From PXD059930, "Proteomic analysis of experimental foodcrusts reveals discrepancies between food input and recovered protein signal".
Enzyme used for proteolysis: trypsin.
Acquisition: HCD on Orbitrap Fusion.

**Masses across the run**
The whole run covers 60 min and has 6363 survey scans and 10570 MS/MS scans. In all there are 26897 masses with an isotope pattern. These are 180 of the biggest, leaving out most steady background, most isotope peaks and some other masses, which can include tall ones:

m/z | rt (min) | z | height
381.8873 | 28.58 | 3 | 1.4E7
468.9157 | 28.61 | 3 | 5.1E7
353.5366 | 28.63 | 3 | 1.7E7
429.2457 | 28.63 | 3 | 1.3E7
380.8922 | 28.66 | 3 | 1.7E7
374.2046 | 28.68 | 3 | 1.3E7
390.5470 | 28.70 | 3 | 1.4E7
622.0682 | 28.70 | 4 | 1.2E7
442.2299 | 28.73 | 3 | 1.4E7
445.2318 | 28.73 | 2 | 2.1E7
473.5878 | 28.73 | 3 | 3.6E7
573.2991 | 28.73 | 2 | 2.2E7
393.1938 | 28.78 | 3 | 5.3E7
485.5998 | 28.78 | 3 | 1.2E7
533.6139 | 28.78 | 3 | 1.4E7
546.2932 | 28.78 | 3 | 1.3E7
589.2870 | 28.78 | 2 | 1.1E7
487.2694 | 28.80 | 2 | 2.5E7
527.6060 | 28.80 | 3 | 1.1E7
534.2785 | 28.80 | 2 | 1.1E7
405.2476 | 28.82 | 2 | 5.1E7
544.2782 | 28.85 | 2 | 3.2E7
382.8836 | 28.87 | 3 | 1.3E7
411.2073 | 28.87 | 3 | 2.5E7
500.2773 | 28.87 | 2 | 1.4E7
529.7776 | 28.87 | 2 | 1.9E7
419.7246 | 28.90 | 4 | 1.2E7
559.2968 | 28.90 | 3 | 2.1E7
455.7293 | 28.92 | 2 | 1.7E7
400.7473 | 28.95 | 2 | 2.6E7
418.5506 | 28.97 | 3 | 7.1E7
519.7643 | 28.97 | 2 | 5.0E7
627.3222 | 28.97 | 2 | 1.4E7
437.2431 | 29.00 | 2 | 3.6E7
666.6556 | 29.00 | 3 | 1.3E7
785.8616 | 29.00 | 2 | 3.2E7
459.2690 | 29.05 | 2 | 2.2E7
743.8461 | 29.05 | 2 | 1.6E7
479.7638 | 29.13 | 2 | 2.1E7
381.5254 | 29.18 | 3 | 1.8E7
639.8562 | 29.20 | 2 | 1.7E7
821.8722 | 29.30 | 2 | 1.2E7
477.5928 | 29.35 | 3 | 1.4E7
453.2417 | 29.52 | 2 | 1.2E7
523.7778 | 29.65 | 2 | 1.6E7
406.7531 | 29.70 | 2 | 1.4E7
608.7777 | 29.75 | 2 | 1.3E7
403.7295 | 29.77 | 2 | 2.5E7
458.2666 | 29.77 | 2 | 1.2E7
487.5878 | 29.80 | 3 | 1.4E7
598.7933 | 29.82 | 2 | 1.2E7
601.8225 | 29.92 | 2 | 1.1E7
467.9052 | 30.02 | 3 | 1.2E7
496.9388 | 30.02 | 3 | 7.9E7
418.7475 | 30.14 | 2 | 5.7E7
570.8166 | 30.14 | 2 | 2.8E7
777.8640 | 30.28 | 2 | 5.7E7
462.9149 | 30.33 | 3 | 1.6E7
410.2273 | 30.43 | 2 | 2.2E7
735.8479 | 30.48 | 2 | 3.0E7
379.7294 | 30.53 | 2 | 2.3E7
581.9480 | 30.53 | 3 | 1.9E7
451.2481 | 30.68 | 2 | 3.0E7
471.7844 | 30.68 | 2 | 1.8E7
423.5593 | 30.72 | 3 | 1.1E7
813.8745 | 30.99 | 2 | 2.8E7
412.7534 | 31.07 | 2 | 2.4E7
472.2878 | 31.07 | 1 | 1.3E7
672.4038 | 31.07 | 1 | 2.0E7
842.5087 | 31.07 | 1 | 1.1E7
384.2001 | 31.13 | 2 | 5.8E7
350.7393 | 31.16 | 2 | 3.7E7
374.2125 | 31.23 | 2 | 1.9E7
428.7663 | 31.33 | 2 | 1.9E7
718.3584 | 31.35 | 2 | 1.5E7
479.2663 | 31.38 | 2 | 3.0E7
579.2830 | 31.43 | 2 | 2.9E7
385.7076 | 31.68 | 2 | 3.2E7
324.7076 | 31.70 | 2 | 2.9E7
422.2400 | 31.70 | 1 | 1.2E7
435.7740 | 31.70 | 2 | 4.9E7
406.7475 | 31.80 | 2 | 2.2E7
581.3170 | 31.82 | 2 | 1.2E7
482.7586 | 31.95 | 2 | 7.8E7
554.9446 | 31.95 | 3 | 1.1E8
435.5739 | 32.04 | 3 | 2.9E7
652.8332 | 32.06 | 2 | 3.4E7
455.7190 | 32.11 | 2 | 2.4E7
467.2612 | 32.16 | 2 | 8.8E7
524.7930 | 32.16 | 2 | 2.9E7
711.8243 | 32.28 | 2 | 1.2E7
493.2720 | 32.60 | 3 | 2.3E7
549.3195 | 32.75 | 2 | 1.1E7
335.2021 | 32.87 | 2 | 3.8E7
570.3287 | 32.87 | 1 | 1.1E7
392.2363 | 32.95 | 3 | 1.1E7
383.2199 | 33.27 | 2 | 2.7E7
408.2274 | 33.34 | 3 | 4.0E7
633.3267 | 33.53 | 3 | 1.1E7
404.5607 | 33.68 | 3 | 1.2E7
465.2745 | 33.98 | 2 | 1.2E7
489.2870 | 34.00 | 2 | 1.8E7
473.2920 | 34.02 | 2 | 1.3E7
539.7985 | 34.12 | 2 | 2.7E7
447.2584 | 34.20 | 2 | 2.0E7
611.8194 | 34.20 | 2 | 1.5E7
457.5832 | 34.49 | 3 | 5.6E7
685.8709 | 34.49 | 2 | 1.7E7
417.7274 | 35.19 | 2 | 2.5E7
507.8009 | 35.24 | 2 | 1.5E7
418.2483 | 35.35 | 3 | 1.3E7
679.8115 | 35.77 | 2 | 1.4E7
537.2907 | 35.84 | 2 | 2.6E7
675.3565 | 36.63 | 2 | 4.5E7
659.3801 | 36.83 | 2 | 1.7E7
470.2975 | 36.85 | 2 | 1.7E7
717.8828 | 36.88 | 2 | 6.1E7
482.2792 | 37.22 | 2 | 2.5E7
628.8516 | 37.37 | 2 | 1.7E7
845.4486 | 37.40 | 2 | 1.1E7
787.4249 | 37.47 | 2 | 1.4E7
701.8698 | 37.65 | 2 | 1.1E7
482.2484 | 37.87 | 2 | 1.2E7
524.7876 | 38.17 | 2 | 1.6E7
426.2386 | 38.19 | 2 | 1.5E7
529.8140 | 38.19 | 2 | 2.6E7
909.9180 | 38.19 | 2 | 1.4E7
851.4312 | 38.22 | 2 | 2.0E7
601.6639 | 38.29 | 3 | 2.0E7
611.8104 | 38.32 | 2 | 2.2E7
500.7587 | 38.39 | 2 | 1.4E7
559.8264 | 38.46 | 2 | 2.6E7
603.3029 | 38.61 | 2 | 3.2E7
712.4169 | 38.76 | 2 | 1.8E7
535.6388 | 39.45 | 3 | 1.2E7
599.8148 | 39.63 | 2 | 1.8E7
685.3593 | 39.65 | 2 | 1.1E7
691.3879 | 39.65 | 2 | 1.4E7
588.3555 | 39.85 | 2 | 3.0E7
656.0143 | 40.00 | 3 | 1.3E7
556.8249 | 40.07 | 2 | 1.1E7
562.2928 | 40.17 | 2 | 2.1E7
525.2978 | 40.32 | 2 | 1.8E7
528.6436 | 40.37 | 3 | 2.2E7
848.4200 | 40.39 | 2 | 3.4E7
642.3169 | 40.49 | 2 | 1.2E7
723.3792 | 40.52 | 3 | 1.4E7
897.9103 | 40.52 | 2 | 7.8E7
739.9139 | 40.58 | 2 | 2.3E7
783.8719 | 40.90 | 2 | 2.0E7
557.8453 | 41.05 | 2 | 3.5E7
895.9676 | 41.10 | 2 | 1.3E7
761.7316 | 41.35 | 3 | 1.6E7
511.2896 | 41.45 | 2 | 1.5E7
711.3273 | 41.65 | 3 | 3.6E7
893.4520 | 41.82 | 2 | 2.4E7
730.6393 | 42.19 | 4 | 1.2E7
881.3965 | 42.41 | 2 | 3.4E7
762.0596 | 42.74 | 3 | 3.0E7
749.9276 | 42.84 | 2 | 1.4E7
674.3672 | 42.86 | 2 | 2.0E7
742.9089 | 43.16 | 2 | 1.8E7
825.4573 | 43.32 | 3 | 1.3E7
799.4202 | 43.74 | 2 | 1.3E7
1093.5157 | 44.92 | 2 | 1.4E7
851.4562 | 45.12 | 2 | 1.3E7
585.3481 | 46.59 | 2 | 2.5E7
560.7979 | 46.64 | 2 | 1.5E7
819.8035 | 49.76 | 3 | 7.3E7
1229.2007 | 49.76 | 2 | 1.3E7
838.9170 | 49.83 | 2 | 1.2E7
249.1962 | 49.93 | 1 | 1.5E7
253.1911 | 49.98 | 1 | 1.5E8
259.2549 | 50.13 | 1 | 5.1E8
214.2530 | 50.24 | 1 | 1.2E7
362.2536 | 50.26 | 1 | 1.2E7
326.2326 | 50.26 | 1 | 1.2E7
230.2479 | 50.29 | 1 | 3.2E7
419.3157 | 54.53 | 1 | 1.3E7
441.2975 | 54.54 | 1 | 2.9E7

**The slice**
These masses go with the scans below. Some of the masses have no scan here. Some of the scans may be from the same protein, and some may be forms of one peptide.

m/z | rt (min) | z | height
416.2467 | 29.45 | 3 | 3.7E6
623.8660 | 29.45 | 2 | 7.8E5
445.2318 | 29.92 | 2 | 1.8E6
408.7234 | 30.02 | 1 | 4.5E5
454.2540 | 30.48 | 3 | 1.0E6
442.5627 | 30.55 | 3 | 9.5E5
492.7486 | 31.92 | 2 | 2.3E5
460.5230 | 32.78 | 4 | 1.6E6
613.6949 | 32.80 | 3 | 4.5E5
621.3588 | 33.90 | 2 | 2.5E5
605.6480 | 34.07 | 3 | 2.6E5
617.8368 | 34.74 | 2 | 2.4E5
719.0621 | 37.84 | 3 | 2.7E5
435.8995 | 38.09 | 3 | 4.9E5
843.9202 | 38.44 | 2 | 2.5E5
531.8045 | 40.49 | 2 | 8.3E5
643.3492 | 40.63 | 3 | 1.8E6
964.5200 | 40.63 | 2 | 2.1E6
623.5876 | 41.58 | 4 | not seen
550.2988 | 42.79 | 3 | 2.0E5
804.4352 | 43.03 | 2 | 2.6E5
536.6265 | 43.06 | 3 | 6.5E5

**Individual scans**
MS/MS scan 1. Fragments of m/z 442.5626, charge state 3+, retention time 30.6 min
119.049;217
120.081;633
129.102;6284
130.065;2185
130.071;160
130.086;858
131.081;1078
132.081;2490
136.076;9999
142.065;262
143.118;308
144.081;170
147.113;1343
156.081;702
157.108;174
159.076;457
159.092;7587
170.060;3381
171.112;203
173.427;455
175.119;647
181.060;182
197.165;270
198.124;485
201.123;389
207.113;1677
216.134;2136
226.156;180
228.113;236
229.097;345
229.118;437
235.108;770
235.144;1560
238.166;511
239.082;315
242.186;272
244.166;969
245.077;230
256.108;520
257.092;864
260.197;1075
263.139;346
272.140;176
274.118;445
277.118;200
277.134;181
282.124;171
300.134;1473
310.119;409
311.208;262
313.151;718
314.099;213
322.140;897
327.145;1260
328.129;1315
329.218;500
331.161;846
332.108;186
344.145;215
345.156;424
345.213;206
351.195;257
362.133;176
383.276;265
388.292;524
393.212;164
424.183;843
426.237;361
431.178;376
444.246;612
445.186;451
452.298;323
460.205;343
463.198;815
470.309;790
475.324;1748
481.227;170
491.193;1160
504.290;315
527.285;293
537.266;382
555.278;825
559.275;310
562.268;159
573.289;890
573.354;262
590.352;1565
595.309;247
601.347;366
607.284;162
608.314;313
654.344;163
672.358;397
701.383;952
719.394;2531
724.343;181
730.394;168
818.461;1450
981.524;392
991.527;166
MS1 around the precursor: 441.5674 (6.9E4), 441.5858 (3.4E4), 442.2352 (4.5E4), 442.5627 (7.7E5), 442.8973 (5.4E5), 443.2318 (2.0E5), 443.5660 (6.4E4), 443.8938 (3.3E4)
Possible peptides:
- WSAYVEDSKIK | 0.99
From: Glutaredoxin-dependent peroxiredoxin (BVRB_5g123970, A0A0J8B8Y7)
Assignments: 129.102 is y1-18, 130.086 is y1-17, 136.076 is imm. Y, 147.113 is y1, 159.092 is imm. W, 238.166 is y4^2+, 242.186 is y2-18, 256.108 is b2-18, 260.197 is y2, 274.118 is b2, 311.208 is internal SKI-18, 313.151 is internal DSK-18, 314.099 is internal EDS-18, 322.140 is internal SAY, 327.145 is b3-18, 329.218 is internal SKI, 331.161 is internal DSK, 332.108 is internal EDS, 344.145 is internal VED, 345.156 is b3, 351.195 is y6-18^2+, 388.292 is y3, 431.178 is internal VEDS, 444.246 is internal DSKI, 460.205 is internal EDSK, 475.324 is y4, 590.352 is y5, 607.284 is b5, 701.383 is y6-18, 719.394 is y6, 818.461 is y7, 981.524 is y8

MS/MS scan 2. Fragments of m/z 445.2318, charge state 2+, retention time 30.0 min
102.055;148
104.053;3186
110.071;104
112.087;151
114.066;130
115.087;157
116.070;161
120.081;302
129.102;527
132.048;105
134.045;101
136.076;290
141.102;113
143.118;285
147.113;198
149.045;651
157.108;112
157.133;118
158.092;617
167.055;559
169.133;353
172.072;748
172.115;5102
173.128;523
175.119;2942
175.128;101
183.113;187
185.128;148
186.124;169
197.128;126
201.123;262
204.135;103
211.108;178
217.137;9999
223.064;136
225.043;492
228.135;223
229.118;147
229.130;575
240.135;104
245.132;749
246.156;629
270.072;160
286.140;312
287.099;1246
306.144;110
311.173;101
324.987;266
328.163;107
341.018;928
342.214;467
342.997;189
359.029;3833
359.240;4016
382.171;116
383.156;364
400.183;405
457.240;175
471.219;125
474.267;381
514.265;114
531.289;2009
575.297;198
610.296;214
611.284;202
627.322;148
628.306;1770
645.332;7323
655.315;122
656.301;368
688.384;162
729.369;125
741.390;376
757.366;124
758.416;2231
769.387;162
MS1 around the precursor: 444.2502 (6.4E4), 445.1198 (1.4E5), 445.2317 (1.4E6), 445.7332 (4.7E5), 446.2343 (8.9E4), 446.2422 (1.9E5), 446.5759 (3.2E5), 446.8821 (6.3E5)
Possible peptides:
- MLNGDLAR | 0.99
From: Large ribosomal subunit protein uL4 C-terminal domain-containing protein (BVRB_006450, A0A0J8B3D2)
Assignments: 104.053 is imm. M, 112.087 is imm. R-17, 157.108 is y1-18, 157.133 is internal LA-28, 158.092 is y1-17, 172.072 is internal NG, 175.119 is y1, 185.128 is internal LA, 201.123 is internal DL-28, 217.137 is a2, 228.135 is internal LN, 229.118 is internal DL, 229.130 is y2-17, 245.132 is b2, 246.156 is y2, 286.140 is internal GDL, 287.099 is internal NGD, 342.214 is y3-17, 359.240 is y3, 400.183 is internal LNGD, 457.240 is y4-17, 474.267 is y4, 514.265 is y5-17, 531.289 is y5, 627.322 is y6-18, 628.306 is y6-17, 645.332 is y6, 741.390 is y7-17, 758.416 is y7

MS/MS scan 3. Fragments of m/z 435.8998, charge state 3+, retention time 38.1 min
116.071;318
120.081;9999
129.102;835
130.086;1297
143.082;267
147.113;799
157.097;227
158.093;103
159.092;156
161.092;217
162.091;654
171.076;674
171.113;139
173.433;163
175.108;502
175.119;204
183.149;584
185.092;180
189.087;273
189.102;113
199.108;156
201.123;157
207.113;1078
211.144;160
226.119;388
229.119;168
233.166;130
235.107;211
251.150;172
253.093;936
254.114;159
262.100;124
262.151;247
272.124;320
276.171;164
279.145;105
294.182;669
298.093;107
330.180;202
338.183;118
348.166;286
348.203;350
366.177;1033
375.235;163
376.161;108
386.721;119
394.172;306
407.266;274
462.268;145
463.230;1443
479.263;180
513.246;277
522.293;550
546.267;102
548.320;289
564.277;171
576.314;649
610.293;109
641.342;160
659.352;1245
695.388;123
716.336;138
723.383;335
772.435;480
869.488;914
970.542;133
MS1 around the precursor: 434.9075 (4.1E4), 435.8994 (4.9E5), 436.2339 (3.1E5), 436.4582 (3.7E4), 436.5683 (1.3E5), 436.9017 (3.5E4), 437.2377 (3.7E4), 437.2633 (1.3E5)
Possible peptides:
- FSTTPLHDIFK | 0.99
From: Glutaredoxin-dependent peroxiredoxin (BVRB_5g123970, A0A0J8B8Y7)
Assignments: 120.081 is imm. F, 129.102 is y1-18, 130.086 is y1-17, 147.113 is y1, 161.092 is internal ST-28, 171.076 is internal ST-18, 171.113 is internal TP-28, 183.149 is internal PL-28, 189.087 is internal ST, 199.108 is internal TP, 201.123 is internal DI-28, 207.113 is a2, 211.144 is internal PL, 229.119 is internal DI, 235.107 is b2, 251.150 is internal LH, 253.093 is internal HD, 276.171 is y2-18, 294.182 is y2, 330.180 is y5^2+, 348.203 is internal PLH, 366.177 is internal LHD, 386.721 is y6^2+, 407.266 is y3, 463.230 is internal PLHD, 479.263 is internal LHDI, 513.246 is internal HDIF, 522.293 is y4, 576.314 is internal PLHDI, 641.342 is y5-18, 659.352 is y5, 723.383 is internal PLHDIF, 772.435 is y6, 869.488 is y7, 970.542 is y8

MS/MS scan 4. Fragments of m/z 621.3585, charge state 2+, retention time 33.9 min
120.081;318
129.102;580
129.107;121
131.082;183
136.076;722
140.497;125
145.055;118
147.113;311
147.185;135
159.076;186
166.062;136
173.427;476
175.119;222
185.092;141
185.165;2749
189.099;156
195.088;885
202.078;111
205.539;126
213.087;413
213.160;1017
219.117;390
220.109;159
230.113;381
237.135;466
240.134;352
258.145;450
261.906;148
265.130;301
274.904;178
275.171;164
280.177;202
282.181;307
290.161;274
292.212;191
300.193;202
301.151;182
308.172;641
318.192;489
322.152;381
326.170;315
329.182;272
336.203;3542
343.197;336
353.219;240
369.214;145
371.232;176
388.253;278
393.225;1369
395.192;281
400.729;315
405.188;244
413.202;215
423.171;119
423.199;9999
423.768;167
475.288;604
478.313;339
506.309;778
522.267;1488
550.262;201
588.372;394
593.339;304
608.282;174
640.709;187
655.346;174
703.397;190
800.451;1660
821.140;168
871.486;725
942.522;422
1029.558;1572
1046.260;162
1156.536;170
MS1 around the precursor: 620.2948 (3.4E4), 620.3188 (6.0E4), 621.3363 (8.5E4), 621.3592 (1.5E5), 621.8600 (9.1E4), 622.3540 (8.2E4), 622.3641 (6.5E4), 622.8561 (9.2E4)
Possible peptides:
- IVSAAPDISLQK | 0.99
From: Glutaredoxin-dependent peroxiredoxin (BVRB_5g123970, A0A0J8B8Y7)
Assignments: 129.102 is y1-18, 147.113 is y1, 185.165 is a2, 213.160 is b2, 230.113 is internal SAA, 240.134 is internal AAP, 258.145 is y2-17, 275.171 is y2, 282.181 is b3-18, 300.193 is b3, 326.170 is internal PDI, 329.182 is internal SLQ, 343.197 is y6-18^2+, 353.219 is b4-18, 371.232 is b4, 388.253 is y3, 400.729 is y7^2+, 413.202 is internal PDIS, 475.288 is y4, 588.372 is y5, 703.397 is y6, 800.451 is y7, 871.486 is y8, 942.522 is y9, 1029.558 is y10

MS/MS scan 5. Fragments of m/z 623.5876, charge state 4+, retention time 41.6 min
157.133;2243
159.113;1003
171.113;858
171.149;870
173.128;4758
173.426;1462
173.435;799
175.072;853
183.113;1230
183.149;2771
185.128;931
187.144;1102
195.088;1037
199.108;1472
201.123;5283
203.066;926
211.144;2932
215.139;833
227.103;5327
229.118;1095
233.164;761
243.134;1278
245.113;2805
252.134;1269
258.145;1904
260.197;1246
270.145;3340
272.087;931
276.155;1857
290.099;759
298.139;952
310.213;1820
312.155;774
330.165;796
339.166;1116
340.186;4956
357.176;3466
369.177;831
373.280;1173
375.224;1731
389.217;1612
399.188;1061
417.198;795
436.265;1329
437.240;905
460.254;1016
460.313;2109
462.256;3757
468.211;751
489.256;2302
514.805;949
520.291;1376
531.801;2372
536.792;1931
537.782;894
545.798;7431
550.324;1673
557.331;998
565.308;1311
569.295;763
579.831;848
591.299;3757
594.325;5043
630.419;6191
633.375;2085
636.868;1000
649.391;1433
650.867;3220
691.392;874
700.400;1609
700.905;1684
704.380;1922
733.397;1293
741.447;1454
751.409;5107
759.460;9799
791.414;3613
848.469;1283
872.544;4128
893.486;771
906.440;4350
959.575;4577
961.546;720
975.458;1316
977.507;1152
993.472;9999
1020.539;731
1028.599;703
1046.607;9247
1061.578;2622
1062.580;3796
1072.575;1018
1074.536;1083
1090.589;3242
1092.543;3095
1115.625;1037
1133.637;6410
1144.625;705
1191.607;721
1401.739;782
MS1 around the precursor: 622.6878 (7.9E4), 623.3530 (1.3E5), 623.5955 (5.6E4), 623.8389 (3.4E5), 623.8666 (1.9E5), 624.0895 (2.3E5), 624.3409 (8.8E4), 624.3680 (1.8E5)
Possible peptides:
- GHKIESVPELPLVVSDSIESVEK | 0.99
From: Large ribosomal subunit protein uL4 C-terminal domain-containing protein (BVRB_006450, A0A0J8B3D2)
Assignments: 195.088 is b2, 258.145 is y2-18, 272.087 is internal SDS-18, 276.155 is y2, 290.099 is internal SDS, 310.213 is internal PLV, 312.155 is internal IES-18, 330.165 is internal IES, 340.186 is internal PEL, 375.224 is y3, 417.198 is internal SIES, 436.265 is b4, 437.240 is internal PELP, 462.256 is y4, 489.256 is b9^2+, 536.792 is b10-18^2+, 545.798 is b10^2+, 550.324 is internal PELPL, 565.308 is b5, 591.299 is y5, 594.325 is b11^2+, 649.391 is internal PELPLV, 650.867 is b12^2+, 691.392 is b13-18^2+, 700.400 is b13^2+, 700.905 is b13^2+ 13C, 704.380 is y6, 733.397 is b7-18, 751.409 is b7, 791.414 is y7, 848.469 is b8, 906.440 is y8, 975.458 is y9-18, 977.507 is b9, 993.472 is y9, 1072.575 is b10-18, 1074.536 is y10-18, 1090.589 is b10, 1092.543 is y10, 1191.607 is y11, 1401.739 is y13

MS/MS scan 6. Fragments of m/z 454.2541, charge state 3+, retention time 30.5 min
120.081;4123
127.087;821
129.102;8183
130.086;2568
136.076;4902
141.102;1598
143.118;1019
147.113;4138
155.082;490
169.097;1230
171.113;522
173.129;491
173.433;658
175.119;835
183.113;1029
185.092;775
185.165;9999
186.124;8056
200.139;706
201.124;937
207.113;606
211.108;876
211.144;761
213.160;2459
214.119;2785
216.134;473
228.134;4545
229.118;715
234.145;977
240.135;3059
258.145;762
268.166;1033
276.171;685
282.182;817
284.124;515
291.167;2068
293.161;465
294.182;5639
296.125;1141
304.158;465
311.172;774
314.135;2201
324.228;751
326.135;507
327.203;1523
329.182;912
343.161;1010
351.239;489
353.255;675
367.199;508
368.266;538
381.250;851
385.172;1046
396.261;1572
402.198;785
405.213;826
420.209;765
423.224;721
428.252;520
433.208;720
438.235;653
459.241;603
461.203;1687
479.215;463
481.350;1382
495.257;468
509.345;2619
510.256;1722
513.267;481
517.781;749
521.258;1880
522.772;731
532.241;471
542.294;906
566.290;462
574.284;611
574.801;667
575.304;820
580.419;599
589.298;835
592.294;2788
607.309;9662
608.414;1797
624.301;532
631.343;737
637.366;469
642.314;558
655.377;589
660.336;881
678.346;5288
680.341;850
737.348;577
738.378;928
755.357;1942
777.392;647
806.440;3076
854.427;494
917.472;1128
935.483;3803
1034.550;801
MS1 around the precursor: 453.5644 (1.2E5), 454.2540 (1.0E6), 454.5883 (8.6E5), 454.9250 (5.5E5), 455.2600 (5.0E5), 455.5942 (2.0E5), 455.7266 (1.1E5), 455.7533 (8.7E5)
Possible peptides:
- VLNVEKAPSEFK | 0.99
From: Glutaredoxin-dependent peroxiredoxin (BVRB_5g123970, A0A0J8B8Y7)
Assignments: 120.081 is imm. F, 129.102 is y1-18, 130.086 is y1-17, 147.113 is y1, 185.165 is a2, 213.160 is b2, 276.171 is y2-18, 294.182 is y2, 296.125 is internal PSE-18, 304.158 is y5^2+, 311.172 is internal EKA-18, 314.135 is internal PSE, 327.203 is b3, 329.182 is internal EKA, 343.161 is internal NVE, 385.172 is internal APSE, 405.213 is y3-18, 423.224 is y3, 428.252 is internal VEKA, 459.241 is y8-18^2+, 461.203 is internal PSEF, 510.256 is y4, 517.781 is y9^2+, 566.290 is y10-17^2+, 574.801 is y10^2+, 575.304 is y10^2+ 13C, 589.298 is y5-18, 607.309 is y5, 631.343 is y11^2+, 660.336 is y6-18, 678.346 is y6, 806.440 is y7, 917.472 is y8-18, 935.483 is y8, 1034.550 is y9

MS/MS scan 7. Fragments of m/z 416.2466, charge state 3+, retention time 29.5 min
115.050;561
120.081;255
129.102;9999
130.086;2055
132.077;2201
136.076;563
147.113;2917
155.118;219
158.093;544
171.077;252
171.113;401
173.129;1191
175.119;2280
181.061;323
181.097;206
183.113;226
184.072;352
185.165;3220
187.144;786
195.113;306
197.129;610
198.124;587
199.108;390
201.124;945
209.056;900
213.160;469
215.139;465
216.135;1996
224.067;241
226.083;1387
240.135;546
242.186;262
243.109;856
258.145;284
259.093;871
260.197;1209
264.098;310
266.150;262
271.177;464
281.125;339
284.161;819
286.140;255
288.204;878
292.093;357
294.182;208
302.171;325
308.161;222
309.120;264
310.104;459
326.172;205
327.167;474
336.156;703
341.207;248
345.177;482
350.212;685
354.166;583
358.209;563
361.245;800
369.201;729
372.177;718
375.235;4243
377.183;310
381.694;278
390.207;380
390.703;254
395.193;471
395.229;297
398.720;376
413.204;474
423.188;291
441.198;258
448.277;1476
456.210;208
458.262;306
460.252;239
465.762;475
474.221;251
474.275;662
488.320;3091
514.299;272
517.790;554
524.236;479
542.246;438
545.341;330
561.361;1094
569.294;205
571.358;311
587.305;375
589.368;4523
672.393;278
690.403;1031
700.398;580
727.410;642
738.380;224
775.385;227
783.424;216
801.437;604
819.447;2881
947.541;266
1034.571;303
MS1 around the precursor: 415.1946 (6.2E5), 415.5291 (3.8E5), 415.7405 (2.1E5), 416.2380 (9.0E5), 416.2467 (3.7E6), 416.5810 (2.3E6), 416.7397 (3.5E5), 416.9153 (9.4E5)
Possible peptides:
- VLSKEELSTIK | 0.99
From: Large ribosomal subunit protein uL4 C-terminal domain-containing protein (BVRB_006450, A0A0J8B3D2)
Assignments: 129.102 is y1-18, 130.086 is y1-17, 147.113 is y1, 185.165 is a2, 213.160 is b2, 242.186 is y2-18, 260.197 is y2, 284.161 is internal LST-18, 302.171 is internal LST, 327.167 is internal SKE-18, 345.177 is internal SKE, 354.166 is internal EEL-18, 361.245 is y3, 372.177 is internal EEL, 448.277 is y4, 458.262 is internal LSKE, 465.762 is y8-17^2+, 474.221 is internal SKEE, 474.275 is y8^2+, 517.790 is y9^2+, 561.361 is y5, 672.393 is y6-18, 690.403 is y6, 801.437 is y7-18, 819.447 is y7, 947.541 is y8, 1034.571 is y9

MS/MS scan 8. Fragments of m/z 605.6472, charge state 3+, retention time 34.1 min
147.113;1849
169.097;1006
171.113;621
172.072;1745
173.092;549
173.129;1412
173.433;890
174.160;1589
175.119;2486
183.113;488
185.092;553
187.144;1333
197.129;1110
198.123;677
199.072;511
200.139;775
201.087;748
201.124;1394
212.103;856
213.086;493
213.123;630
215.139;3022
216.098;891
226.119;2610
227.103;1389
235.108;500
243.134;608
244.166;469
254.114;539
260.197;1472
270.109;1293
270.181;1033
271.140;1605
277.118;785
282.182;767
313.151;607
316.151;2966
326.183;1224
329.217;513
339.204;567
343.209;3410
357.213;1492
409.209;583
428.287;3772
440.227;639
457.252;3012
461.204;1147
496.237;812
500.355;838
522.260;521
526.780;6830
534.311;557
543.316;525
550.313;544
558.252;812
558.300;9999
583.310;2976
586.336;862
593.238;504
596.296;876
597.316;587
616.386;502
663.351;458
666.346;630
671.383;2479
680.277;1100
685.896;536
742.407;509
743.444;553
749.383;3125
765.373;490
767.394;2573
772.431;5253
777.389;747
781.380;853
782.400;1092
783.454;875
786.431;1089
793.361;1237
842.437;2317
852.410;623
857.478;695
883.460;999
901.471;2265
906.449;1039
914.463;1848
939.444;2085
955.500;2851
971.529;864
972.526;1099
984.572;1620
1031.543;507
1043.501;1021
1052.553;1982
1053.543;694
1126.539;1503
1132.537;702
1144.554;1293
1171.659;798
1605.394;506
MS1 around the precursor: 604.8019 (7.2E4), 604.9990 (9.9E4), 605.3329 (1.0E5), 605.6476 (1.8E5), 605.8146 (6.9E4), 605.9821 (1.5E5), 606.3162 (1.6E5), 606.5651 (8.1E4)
Possible peptides:
- KVEPEPSFETLTNPAR | 0.99
From: 26S proteasome non-ATPase regulatory subunit 1 homolog (BVRB_3g065940, A0A0J8CM87)
Assignments: 175.119 is y1, 271.140 is y5-17^2+, 313.151 is internal TNP, 326.183 is y3-17, 329.217 is a3, 339.204 is b3-18, 343.209 is y3, 357.213 is b3, 440.227 is y4-17, 457.252 is y4, 461.204 is internal EPSF, 522.260 is b9^2+, 558.252 is internal PEPSF, 558.300 is y5, 583.310 is b5, 671.383 is y6, 749.383 is b7-18, 767.394 is b7, 772.431 is y7, 883.460 is y8-18, 901.471 is y8, 914.463 is b8, 1043.501 is b9, 1126.539 is b10-18, 1144.554 is b10
Probable co-eluting peptide: NGVSADGLSFDK/2 at m/z 605.29, with 147.113 is y1, 172.072 is b2, 409.209 is y3, 496.237 is y4, 666.346 is y6, 852.410 is y8, 939.444 is y9

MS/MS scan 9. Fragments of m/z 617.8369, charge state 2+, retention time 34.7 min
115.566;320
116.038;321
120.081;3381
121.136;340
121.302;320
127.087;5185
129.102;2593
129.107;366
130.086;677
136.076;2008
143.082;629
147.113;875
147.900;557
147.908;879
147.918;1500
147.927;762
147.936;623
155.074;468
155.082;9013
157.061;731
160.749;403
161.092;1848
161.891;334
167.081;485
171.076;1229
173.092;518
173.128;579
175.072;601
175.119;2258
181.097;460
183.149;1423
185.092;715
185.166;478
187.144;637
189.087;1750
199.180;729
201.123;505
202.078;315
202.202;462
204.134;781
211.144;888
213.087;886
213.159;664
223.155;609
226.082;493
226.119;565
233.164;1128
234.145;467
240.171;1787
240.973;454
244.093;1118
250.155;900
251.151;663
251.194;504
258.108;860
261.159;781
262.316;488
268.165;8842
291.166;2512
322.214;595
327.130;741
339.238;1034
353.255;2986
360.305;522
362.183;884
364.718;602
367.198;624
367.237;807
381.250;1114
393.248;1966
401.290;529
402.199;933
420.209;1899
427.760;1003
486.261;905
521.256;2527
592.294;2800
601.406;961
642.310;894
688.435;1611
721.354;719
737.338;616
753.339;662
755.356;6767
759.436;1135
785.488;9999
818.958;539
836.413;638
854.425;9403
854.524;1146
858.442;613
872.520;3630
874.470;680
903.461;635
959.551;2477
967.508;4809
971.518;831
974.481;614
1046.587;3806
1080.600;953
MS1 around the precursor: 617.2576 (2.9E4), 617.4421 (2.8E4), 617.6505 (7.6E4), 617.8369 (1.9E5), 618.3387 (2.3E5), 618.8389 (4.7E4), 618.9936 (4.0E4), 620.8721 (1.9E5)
Possible peptides:
- GPLIVYATEGSK | 0.99
From: Large ribosomal subunit protein uL4 C-terminal domain-containing protein (BVRB_006450, A0A0J8B3D2)
Assignments: 127.087 is a2, 129.102 is y1-18, 130.086 is y1-17, 136.076 is imm. Y, 147.113 is y1, 155.082 is b2, 173.092 is internal AT, 183.149 is internal PL-28, 185.166 is internal IV-28, 211.144 is internal PL, 213.159 is internal IV, 234.145 is y2, 240.171 is a3, 250.155 is b3-18, 268.165 is b3, 291.166 is y3, 353.255 is a4, 381.250 is b4, 402.199 is y4-18, 420.209 is y4, 521.256 is y5, 592.294 is y6, 755.356 is y7, 836.413 is y8-18, 854.425 is y8, 967.508 is y9, 1080.600 is y10

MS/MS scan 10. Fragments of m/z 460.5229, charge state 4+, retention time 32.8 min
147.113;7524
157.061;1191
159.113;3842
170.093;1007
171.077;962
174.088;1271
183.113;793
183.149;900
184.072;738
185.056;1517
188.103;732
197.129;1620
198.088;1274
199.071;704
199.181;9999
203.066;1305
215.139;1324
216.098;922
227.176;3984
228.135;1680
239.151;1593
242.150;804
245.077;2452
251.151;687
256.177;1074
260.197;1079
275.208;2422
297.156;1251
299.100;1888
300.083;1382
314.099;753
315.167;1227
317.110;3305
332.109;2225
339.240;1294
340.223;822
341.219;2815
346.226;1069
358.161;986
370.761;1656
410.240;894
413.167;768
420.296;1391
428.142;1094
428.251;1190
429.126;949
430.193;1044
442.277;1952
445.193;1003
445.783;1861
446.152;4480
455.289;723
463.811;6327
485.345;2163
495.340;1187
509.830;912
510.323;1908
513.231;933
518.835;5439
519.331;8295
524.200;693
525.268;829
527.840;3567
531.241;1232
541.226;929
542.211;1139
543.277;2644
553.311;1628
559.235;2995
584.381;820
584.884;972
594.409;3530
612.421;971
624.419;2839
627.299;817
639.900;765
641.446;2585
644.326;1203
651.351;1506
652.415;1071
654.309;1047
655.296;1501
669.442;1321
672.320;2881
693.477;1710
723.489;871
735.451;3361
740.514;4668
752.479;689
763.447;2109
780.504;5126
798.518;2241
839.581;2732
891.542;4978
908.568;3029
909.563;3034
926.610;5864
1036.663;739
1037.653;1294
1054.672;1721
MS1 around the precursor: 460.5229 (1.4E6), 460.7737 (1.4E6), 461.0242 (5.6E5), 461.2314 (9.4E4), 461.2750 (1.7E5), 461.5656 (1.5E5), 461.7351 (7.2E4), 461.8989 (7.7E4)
Possible peptides:
- IINSDEIQSVVRPIKK | 0.99
From: Large ribosomal subunit protein uL4 C-terminal domain-containing protein (BVRB_006450, A0A0J8B3D2)
Assignments: 147.113 is y1, 185.056 is internal SD-18, 188.103 is internal QS-28, 198.088 is internal QS-18, 199.181 is a2, 203.066 is internal SD, 216.098 is internal QS, 227.176 is b2, 228.135 is internal IN, 242.150 is internal IQ, 245.077 is internal DE, 256.177 is internal VR, 275.208 is y2, 297.156 is internal INS-18, 299.100 is internal NSD-18, 314.099 is internal SDE-18, 315.167 is internal INS, 317.110 is internal NSD, 332.109 is internal SDE, 339.240 is internal PIK, 341.219 is b3, 358.161 is internal DEI, 370.761 is y6^2+, 410.240 is b4-18, 420.296 is y7^2+, 428.251 is b4, 430.193 is internal INSD, 442.277 is internal SVVR, 445.193 is internal SDEI, 446.152 is internal NSDE, 463.811 is y8^2+, 485.345 is y4, 495.340 is internal RPIK, 518.835 is y9-18^2+, 519.331 is y9-17^2+, 525.268 is b5-18, 527.840 is y9^2+, 543.277 is b5, 584.381 is y10^2+, 584.884 is y10^2+ 13C, 624.419 is y5-17, 639.900 is y11-18^2+, 641.446 is y5, 644.326 is a6, 654.309 is b6-18, 655.296 is b6-17, 672.320 is b6, 723.489 is y6-17, 740.514 is y6, 839.581 is y7, 926.610 is y8, 1036.663 is y9-18, 1037.653 is y9-17, 1054.672 is y9

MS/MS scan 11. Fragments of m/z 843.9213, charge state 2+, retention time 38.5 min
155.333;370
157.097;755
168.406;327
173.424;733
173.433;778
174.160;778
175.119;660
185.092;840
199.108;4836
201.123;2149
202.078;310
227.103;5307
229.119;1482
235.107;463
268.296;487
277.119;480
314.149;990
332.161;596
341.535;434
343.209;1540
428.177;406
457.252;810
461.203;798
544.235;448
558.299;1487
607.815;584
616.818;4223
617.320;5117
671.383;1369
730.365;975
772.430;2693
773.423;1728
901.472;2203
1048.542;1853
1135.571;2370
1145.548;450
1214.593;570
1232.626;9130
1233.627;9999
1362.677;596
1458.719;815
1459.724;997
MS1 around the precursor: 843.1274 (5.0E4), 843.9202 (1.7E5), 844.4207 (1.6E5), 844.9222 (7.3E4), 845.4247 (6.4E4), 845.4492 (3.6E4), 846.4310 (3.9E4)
Against scan 8, this peptide measures about 128.09 Da lighter. Shared peaks include that scan's y1, y3, y4, y5, y6, y7 and y8. Moved by the same mass: scan 8's b3 to 229.119 (b2 here).
Possible peptides:
- VEPEPSFETLTNPAR | 0.99
From: 26S proteasome non-ATPase regulatory subunit 1 homolog (BVRB_3g065940, A0A0J8CM87)
Assignments: 157.097 is internal PS-28, 175.119 is y1, 185.092 is internal PS, 199.108 is internal EP-28, 201.123 is a2, 227.103 is internal EP, 229.119 is b2, 235.107 is internal SF, 277.119 is internal FE, 314.149 is internal PSF-18, 332.161 is internal PSF, 343.209 is y3, 457.252 is y4, 461.203 is internal EPSF, 558.299 is y5, 607.815 is y11-18^2+, 616.818 is y11^2+, 617.320 is y11^2+ 13C, 671.383 is y6, 772.430 is y7, 901.472 is y8, 1048.542 is y9, 1135.571 is y10, 1232.626 is y11, 1233.627 is y11 13C, 1458.719 is y13, 1459.724 is y13 13C

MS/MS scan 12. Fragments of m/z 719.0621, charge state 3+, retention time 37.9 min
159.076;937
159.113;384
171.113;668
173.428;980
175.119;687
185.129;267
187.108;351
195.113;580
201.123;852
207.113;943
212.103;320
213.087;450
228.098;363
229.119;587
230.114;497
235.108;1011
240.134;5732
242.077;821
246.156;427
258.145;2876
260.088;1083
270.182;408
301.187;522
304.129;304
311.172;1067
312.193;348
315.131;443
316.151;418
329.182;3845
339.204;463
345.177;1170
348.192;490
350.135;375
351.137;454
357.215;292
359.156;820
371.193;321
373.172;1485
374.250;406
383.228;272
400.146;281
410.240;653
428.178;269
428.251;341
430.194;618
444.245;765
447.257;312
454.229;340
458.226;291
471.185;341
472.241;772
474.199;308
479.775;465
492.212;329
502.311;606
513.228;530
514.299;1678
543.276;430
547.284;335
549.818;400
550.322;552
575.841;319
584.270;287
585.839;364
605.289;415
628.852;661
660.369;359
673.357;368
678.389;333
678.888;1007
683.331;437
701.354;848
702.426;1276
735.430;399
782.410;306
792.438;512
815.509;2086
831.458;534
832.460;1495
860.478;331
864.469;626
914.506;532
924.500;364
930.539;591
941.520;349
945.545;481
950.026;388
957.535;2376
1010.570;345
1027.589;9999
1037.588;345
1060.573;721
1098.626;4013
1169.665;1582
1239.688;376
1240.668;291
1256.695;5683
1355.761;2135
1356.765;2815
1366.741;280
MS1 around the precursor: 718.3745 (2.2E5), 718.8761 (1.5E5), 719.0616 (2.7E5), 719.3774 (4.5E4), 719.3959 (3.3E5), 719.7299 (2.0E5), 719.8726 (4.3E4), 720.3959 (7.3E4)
Possible peptides:
- ASVAVGSDIVSAAPDISLQKAR | 0.99
From: Glutaredoxin-dependent peroxiredoxin (BVRB_5g123970, A0A0J8B8Y7)
Assignments: 159.076 is b2, 159.113 is internal SV-28, 171.113 is internal VA, 175.119 is y1, 187.108 is internal SV, 201.123 is internal IS, 212.103 is internal SAA-18, 213.087 is internal PD, 229.119 is internal DI, 230.114 is internal SAA, 240.134 is b3-18, 242.077 is internal GSD-18, 246.156 is y2, 258.145 is b3, 260.088 is internal GSD, 270.182 is internal VAV, 301.187 is a4, 311.172 is b4-18, 316.151 is internal SDI, 329.182 is b4, 357.215 is internal SVAV, 359.156 is internal VGSD, 373.172 is internal GSDI, 374.250 is y3, 410.240 is b5-18, 428.251 is b5, 502.311 is y4, 514.299 is y9^2+, 549.818 is y10^2+, 628.852 is y12^2+, 678.389 is y13^2+, 702.426 is y6, 782.410 is b9-18, 792.438 is y15^2+, 815.509 is y7, 864.469 is y17^2+, 930.539 is y8, 1010.570 is y9-17, 1027.589 is y9, 1098.626 is y10, 1169.665 is y11, 1256.695 is y12, 1355.761 is y13, 1356.765 is y13 13C

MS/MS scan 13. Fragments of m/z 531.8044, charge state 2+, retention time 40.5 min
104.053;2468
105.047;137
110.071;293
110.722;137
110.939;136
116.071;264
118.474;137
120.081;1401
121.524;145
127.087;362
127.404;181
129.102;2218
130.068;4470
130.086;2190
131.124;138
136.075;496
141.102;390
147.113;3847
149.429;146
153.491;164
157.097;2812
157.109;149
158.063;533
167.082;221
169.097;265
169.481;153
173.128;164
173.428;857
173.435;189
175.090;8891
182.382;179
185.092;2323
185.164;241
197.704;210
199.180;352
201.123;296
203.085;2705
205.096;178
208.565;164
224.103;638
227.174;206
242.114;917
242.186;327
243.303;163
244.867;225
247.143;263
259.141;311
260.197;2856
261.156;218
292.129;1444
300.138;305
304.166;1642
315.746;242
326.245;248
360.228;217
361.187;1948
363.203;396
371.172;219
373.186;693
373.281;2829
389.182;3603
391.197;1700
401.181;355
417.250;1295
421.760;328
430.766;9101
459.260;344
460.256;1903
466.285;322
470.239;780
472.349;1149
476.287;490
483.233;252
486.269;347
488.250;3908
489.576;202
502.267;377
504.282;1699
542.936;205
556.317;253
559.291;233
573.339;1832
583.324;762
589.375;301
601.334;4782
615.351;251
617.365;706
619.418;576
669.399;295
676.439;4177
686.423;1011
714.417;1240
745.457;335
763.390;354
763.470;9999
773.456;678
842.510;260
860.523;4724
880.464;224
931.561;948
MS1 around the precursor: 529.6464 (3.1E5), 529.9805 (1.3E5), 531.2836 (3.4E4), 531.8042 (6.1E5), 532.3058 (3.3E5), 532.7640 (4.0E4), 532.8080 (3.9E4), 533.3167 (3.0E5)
Possible peptides:
- MAPSGFVLLK | 0.99
From: 26S proteasome non-ATPase regulatory subunit 1 homolog (BVRB_3g065940, A0A0J8CM87)
Assignments: 104.053 is imm. M, 120.081 is imm. F, 129.102 is y1-18, 130.086 is y1-17, 141.102 is internal AP-28, 147.113 is y1, 157.097 is internal PS-28, 167.082 is internal PS-18, 169.097 is internal AP, 175.090 is a2, 185.092 is internal PS, 199.180 is internal LL-28, 203.085 is b2, 205.096 is internal GF, 224.103 is internal PSG-18, 227.174 is internal LL, 242.114 is internal PSG, 242.186 is y2-18, 247.143 is internal FV, 260.197 is y2, 292.129 is internal SGF, 300.138 is b3, 304.166 is internal GFV, 326.245 is internal VLL, 360.228 is internal FVL, 373.281 is y3, 389.182 is internal PSGF, 391.197 is internal SGFV, 417.250 is internal GFVL, 421.760 is y8-18^2+, 430.766 is y8^2+, 466.285 is y9^2+, 472.349 is y4, 488.250 is internal PSGFV, 601.334 is internal PSGFVL, 619.418 is y5, 676.439 is y6, 745.457 is y7-18, 763.470 is y7, 842.510 is y8-18, 860.523 is y8, 931.561 is y9

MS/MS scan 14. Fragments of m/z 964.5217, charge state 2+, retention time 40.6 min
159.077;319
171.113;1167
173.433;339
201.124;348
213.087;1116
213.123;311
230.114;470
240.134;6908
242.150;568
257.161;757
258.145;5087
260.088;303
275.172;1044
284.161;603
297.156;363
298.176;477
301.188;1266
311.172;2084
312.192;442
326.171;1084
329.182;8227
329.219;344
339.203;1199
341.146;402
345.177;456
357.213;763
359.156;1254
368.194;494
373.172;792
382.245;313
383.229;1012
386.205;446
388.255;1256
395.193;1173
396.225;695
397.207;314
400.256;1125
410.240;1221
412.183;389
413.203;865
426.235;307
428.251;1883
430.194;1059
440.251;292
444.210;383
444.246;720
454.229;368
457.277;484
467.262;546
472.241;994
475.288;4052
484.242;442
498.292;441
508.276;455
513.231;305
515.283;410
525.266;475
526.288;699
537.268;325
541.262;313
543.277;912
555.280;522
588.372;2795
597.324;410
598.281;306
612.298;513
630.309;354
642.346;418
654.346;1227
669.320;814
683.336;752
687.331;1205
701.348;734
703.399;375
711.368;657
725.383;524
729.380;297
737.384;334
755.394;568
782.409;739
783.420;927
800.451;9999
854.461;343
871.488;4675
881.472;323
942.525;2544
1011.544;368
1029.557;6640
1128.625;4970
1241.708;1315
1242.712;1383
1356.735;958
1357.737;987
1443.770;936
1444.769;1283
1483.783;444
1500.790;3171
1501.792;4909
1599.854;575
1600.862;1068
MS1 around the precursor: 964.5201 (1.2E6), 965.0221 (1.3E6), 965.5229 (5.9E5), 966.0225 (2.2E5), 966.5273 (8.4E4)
Compared with scan 12, this peptide measures about 227.14 Da lighter. The peaks in common include that scan's b2, b3, b4 and b5. Shifted by that mass: scan 12's y4 to 275.172 (y2 here), y6 to 475.288 (y4 here), y7 to 588.372 (y5 here), y8 to 703.399 (y6 here), y9 to 800.451 (y7 here).
Possible peptides:
- ASVAVGSDIVSAAPDISLQK | 0.99
From: Glutaredoxin-dependent peroxiredoxin (BVRB_5g123970, A0A0J8B8Y7)
Assignments: 159.077 is b2, 171.113 is internal VA, 201.124 is internal IS, 213.087 is internal PD, 230.114 is internal SAA, 240.134 is b3-18, 242.150 is internal LQ, 257.161 is y2-18, 258.145 is b3, 260.088 is internal GSD, 275.172 is y2, 301.188 is a4, 311.172 is b4-18, 326.171 is internal PDI, 329.182 is b4, 357.213 is internal SVAV, 359.156 is internal VGSD, 373.172 is internal GSDI, 388.255 is y3, 397.207 is internal APDI, 400.256 is a5, 410.240 is b5-18, 413.203 is internal PDIS, 428.251 is b5, 457.277 is y4-18, 467.262 is b6-18, 475.288 is y4, 515.283 is y10^2+, 526.288 is internal PDISL, 588.372 is y5, 654.346 is internal PDISLQ, 669.320 is b8-18, 687.331 is b8, 703.399 is y6, 782.409 is b9-18, 783.420 is y7-17, 800.451 is y7, 854.461 is y8-17, 871.488 is y8, 881.472 is b10-18, 942.525 is y9, 1011.544 is y10-18, 1029.557 is y10, 1128.625 is y11, 1241.708 is y12, 1242.712 is y12 13C, 1356.735 is y13, 1357.737 is y13 13C, 1443.770 is y14, 1444.769 is y14 13C, 1500.790 is y15, 1501.792 is y15 13C, 1599.854 is y16, 1600.862 is y16 13C

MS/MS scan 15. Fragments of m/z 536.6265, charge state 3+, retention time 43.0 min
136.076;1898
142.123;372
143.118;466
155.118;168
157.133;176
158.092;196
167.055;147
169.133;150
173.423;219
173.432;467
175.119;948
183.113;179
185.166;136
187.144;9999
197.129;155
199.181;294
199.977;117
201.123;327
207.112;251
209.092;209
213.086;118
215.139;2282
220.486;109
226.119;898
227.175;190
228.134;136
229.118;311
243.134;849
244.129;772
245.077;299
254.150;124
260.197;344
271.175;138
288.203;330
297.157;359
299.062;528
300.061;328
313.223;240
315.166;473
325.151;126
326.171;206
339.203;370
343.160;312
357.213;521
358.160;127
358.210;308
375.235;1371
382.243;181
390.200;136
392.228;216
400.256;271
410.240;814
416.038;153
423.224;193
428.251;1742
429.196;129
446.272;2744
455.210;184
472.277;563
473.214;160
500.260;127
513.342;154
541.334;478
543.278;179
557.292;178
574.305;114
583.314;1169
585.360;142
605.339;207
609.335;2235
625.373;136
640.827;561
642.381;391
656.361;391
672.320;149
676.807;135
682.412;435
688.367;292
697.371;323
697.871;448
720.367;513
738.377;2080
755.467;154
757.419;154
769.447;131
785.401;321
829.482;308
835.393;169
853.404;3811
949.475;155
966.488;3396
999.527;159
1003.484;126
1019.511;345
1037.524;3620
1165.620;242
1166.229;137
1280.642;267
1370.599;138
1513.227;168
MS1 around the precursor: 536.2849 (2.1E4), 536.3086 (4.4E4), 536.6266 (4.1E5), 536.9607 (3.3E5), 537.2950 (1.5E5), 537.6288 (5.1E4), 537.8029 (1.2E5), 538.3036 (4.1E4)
Possible peptides:
- TLLDKAIDEYASLR | 0.99
From: 26S proteasome non-ATPase regulatory subunit 1 homolog (BVRB_3g065940, A0A0J8CM87)
Assignments: 136.076 is imm. Y, 158.092 is y1-17, 175.119 is y1, 183.113 is internal SL-18, 187.144 is a2, 197.129 is b2-18, 199.181 is internal LL-28, 201.123 is internal SL, 215.139 is b2, 227.175 is internal LL, 229.118 is internal LD, 244.129 is internal DK, 245.077 is internal DE, 271.175 is y2-17, 288.203 is y2, 313.223 is internal KAI, 315.166 is internal DKA, 357.213 is internal LDK, 358.160 is internal IDE, 358.210 is y3-17, 375.235 is y3, 428.251 is internal LDKA, 429.196 is internal AIDE, 446.272 is y4, 574.305 is y10-18^2+, 583.314 is y10^2+, 609.335 is y5, 640.827 is y11^2+, 642.381 is b6, 688.367 is y12-18^2+, 697.371 is y12^2+, 697.871 is y12^2+ 13C, 720.367 is y6-18, 738.377 is y6, 755.467 is b7, 835.393 is y7-18, 853.404 is y7, 966.488 is y8, 999.527 is b9, 1019.511 is y9-18, 1037.524 is y9, 1165.620 is y10, 1280.642 is y11

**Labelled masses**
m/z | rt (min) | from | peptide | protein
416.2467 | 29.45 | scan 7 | VLSKEELSTIK | Large ribosomal subunit protein uL4 C-terminal domain-containing protein (A0A0J8B3D2)
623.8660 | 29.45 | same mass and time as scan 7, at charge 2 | VLSKEELSTIK | Large ribosomal subunit protein uL4 C-terminal domain-containing protein (A0A0J8B3D2)
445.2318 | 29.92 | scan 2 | MLNGDLAR | Large ribosomal subunit protein uL4 C-terminal domain-containing protein (A0A0J8B3D2)
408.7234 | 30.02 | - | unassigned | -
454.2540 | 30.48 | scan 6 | VLNVEKAPSEFK | Glutaredoxin-dependent peroxiredoxin (A0A0J8B8Y7)
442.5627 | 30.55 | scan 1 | WSAYVEDSKIK | Glutaredoxin-dependent peroxiredoxin (A0A0J8B8Y7)
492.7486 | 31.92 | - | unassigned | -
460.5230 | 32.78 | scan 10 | IINSDEIQSVVRPIKK | Large ribosomal subunit protein uL4 C-terminal domain-containing protein (A0A0J8B3D2)
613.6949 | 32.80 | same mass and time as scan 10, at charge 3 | IINSDEIQSVVRPIKK | Large ribosomal subunit protein uL4 C-terminal domain-containing protein (A0A0J8B3D2)
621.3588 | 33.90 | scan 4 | IVSAAPDISLQK | Glutaredoxin-dependent peroxiredoxin (A0A0J8B8Y7)
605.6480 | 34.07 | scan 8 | KVEPEPSFETLTNPAR | 26S proteasome non-ATPase regulatory subunit 1 homolog (A0A0J8CM87)
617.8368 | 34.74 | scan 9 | GPLIVYATEGSK | Large ribosomal subunit protein uL4 C-terminal domain-containing protein (A0A0J8B3D2)
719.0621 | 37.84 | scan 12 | ASVAVGSDIVSAAPDISLQKAR | Glutaredoxin-dependent peroxiredoxin (A0A0J8B8Y7)
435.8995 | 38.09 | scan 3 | FSTTPLHDIFK | Glutaredoxin-dependent peroxiredoxin (A0A0J8B8Y7)
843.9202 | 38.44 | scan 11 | VEPEPSFETLTNPAR | 26S proteasome non-ATPase regulatory subunit 1 homolog (A0A0J8CM87)
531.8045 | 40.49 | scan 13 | MAPSGFVLLK | 26S proteasome non-ATPase regulatory subunit 1 homolog (A0A0J8CM87)
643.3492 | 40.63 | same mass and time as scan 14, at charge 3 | ASVAVGSDIVSAAPDISLQK | Glutaredoxin-dependent peroxiredoxin (A0A0J8B8Y7)
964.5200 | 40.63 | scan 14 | ASVAVGSDIVSAAPDISLQK | Glutaredoxin-dependent peroxiredoxin (A0A0J8B8Y7)
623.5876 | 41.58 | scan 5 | GHKIESVPELPLVVSDSIESVEK | Large ribosomal subunit protein uL4 C-terminal domain-containing protein (A0A0J8B3D2)
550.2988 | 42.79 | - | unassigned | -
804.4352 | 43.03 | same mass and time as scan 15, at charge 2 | TLLDKAIDEYASLR | 26S proteasome non-ATPase regulatory subunit 1 homolog (A0A0J8CM87)
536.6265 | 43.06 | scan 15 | TLLDKAIDEYASLR | 26S proteasome non-ATPase regulatory subunit 1 homolog (A0A0J8CM87)

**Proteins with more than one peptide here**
- Scans 1, 3, 4, 6, 12 and 14: 6 peptides of Glutaredoxin-dependent peroxiredoxin (BVRB_5g123970, A0A0J8B8Y7). These scans cover residues 29-50, 60-70 and 166-188 of its 199 residues.
- Scans 2, 5, 7, 9 and 10: 5 peptides of Large ribosomal subunit protein uL4 C-terminal domain-containing protein (BVRB_006450, A0A0J8B3D2). These scans cover residues 148-170, 213-224, 292-315 and 368-378 of its 408 residues.
- Scans 8, 11, 13 and 15: 4 peptides of 26S proteasome non-ATPase regulatory subunit 1 homolog (BVRB_3g065940, A0A0J8CM87). These scans cover residues 102-115, 900-915 and 937-946 of its 1001 residues.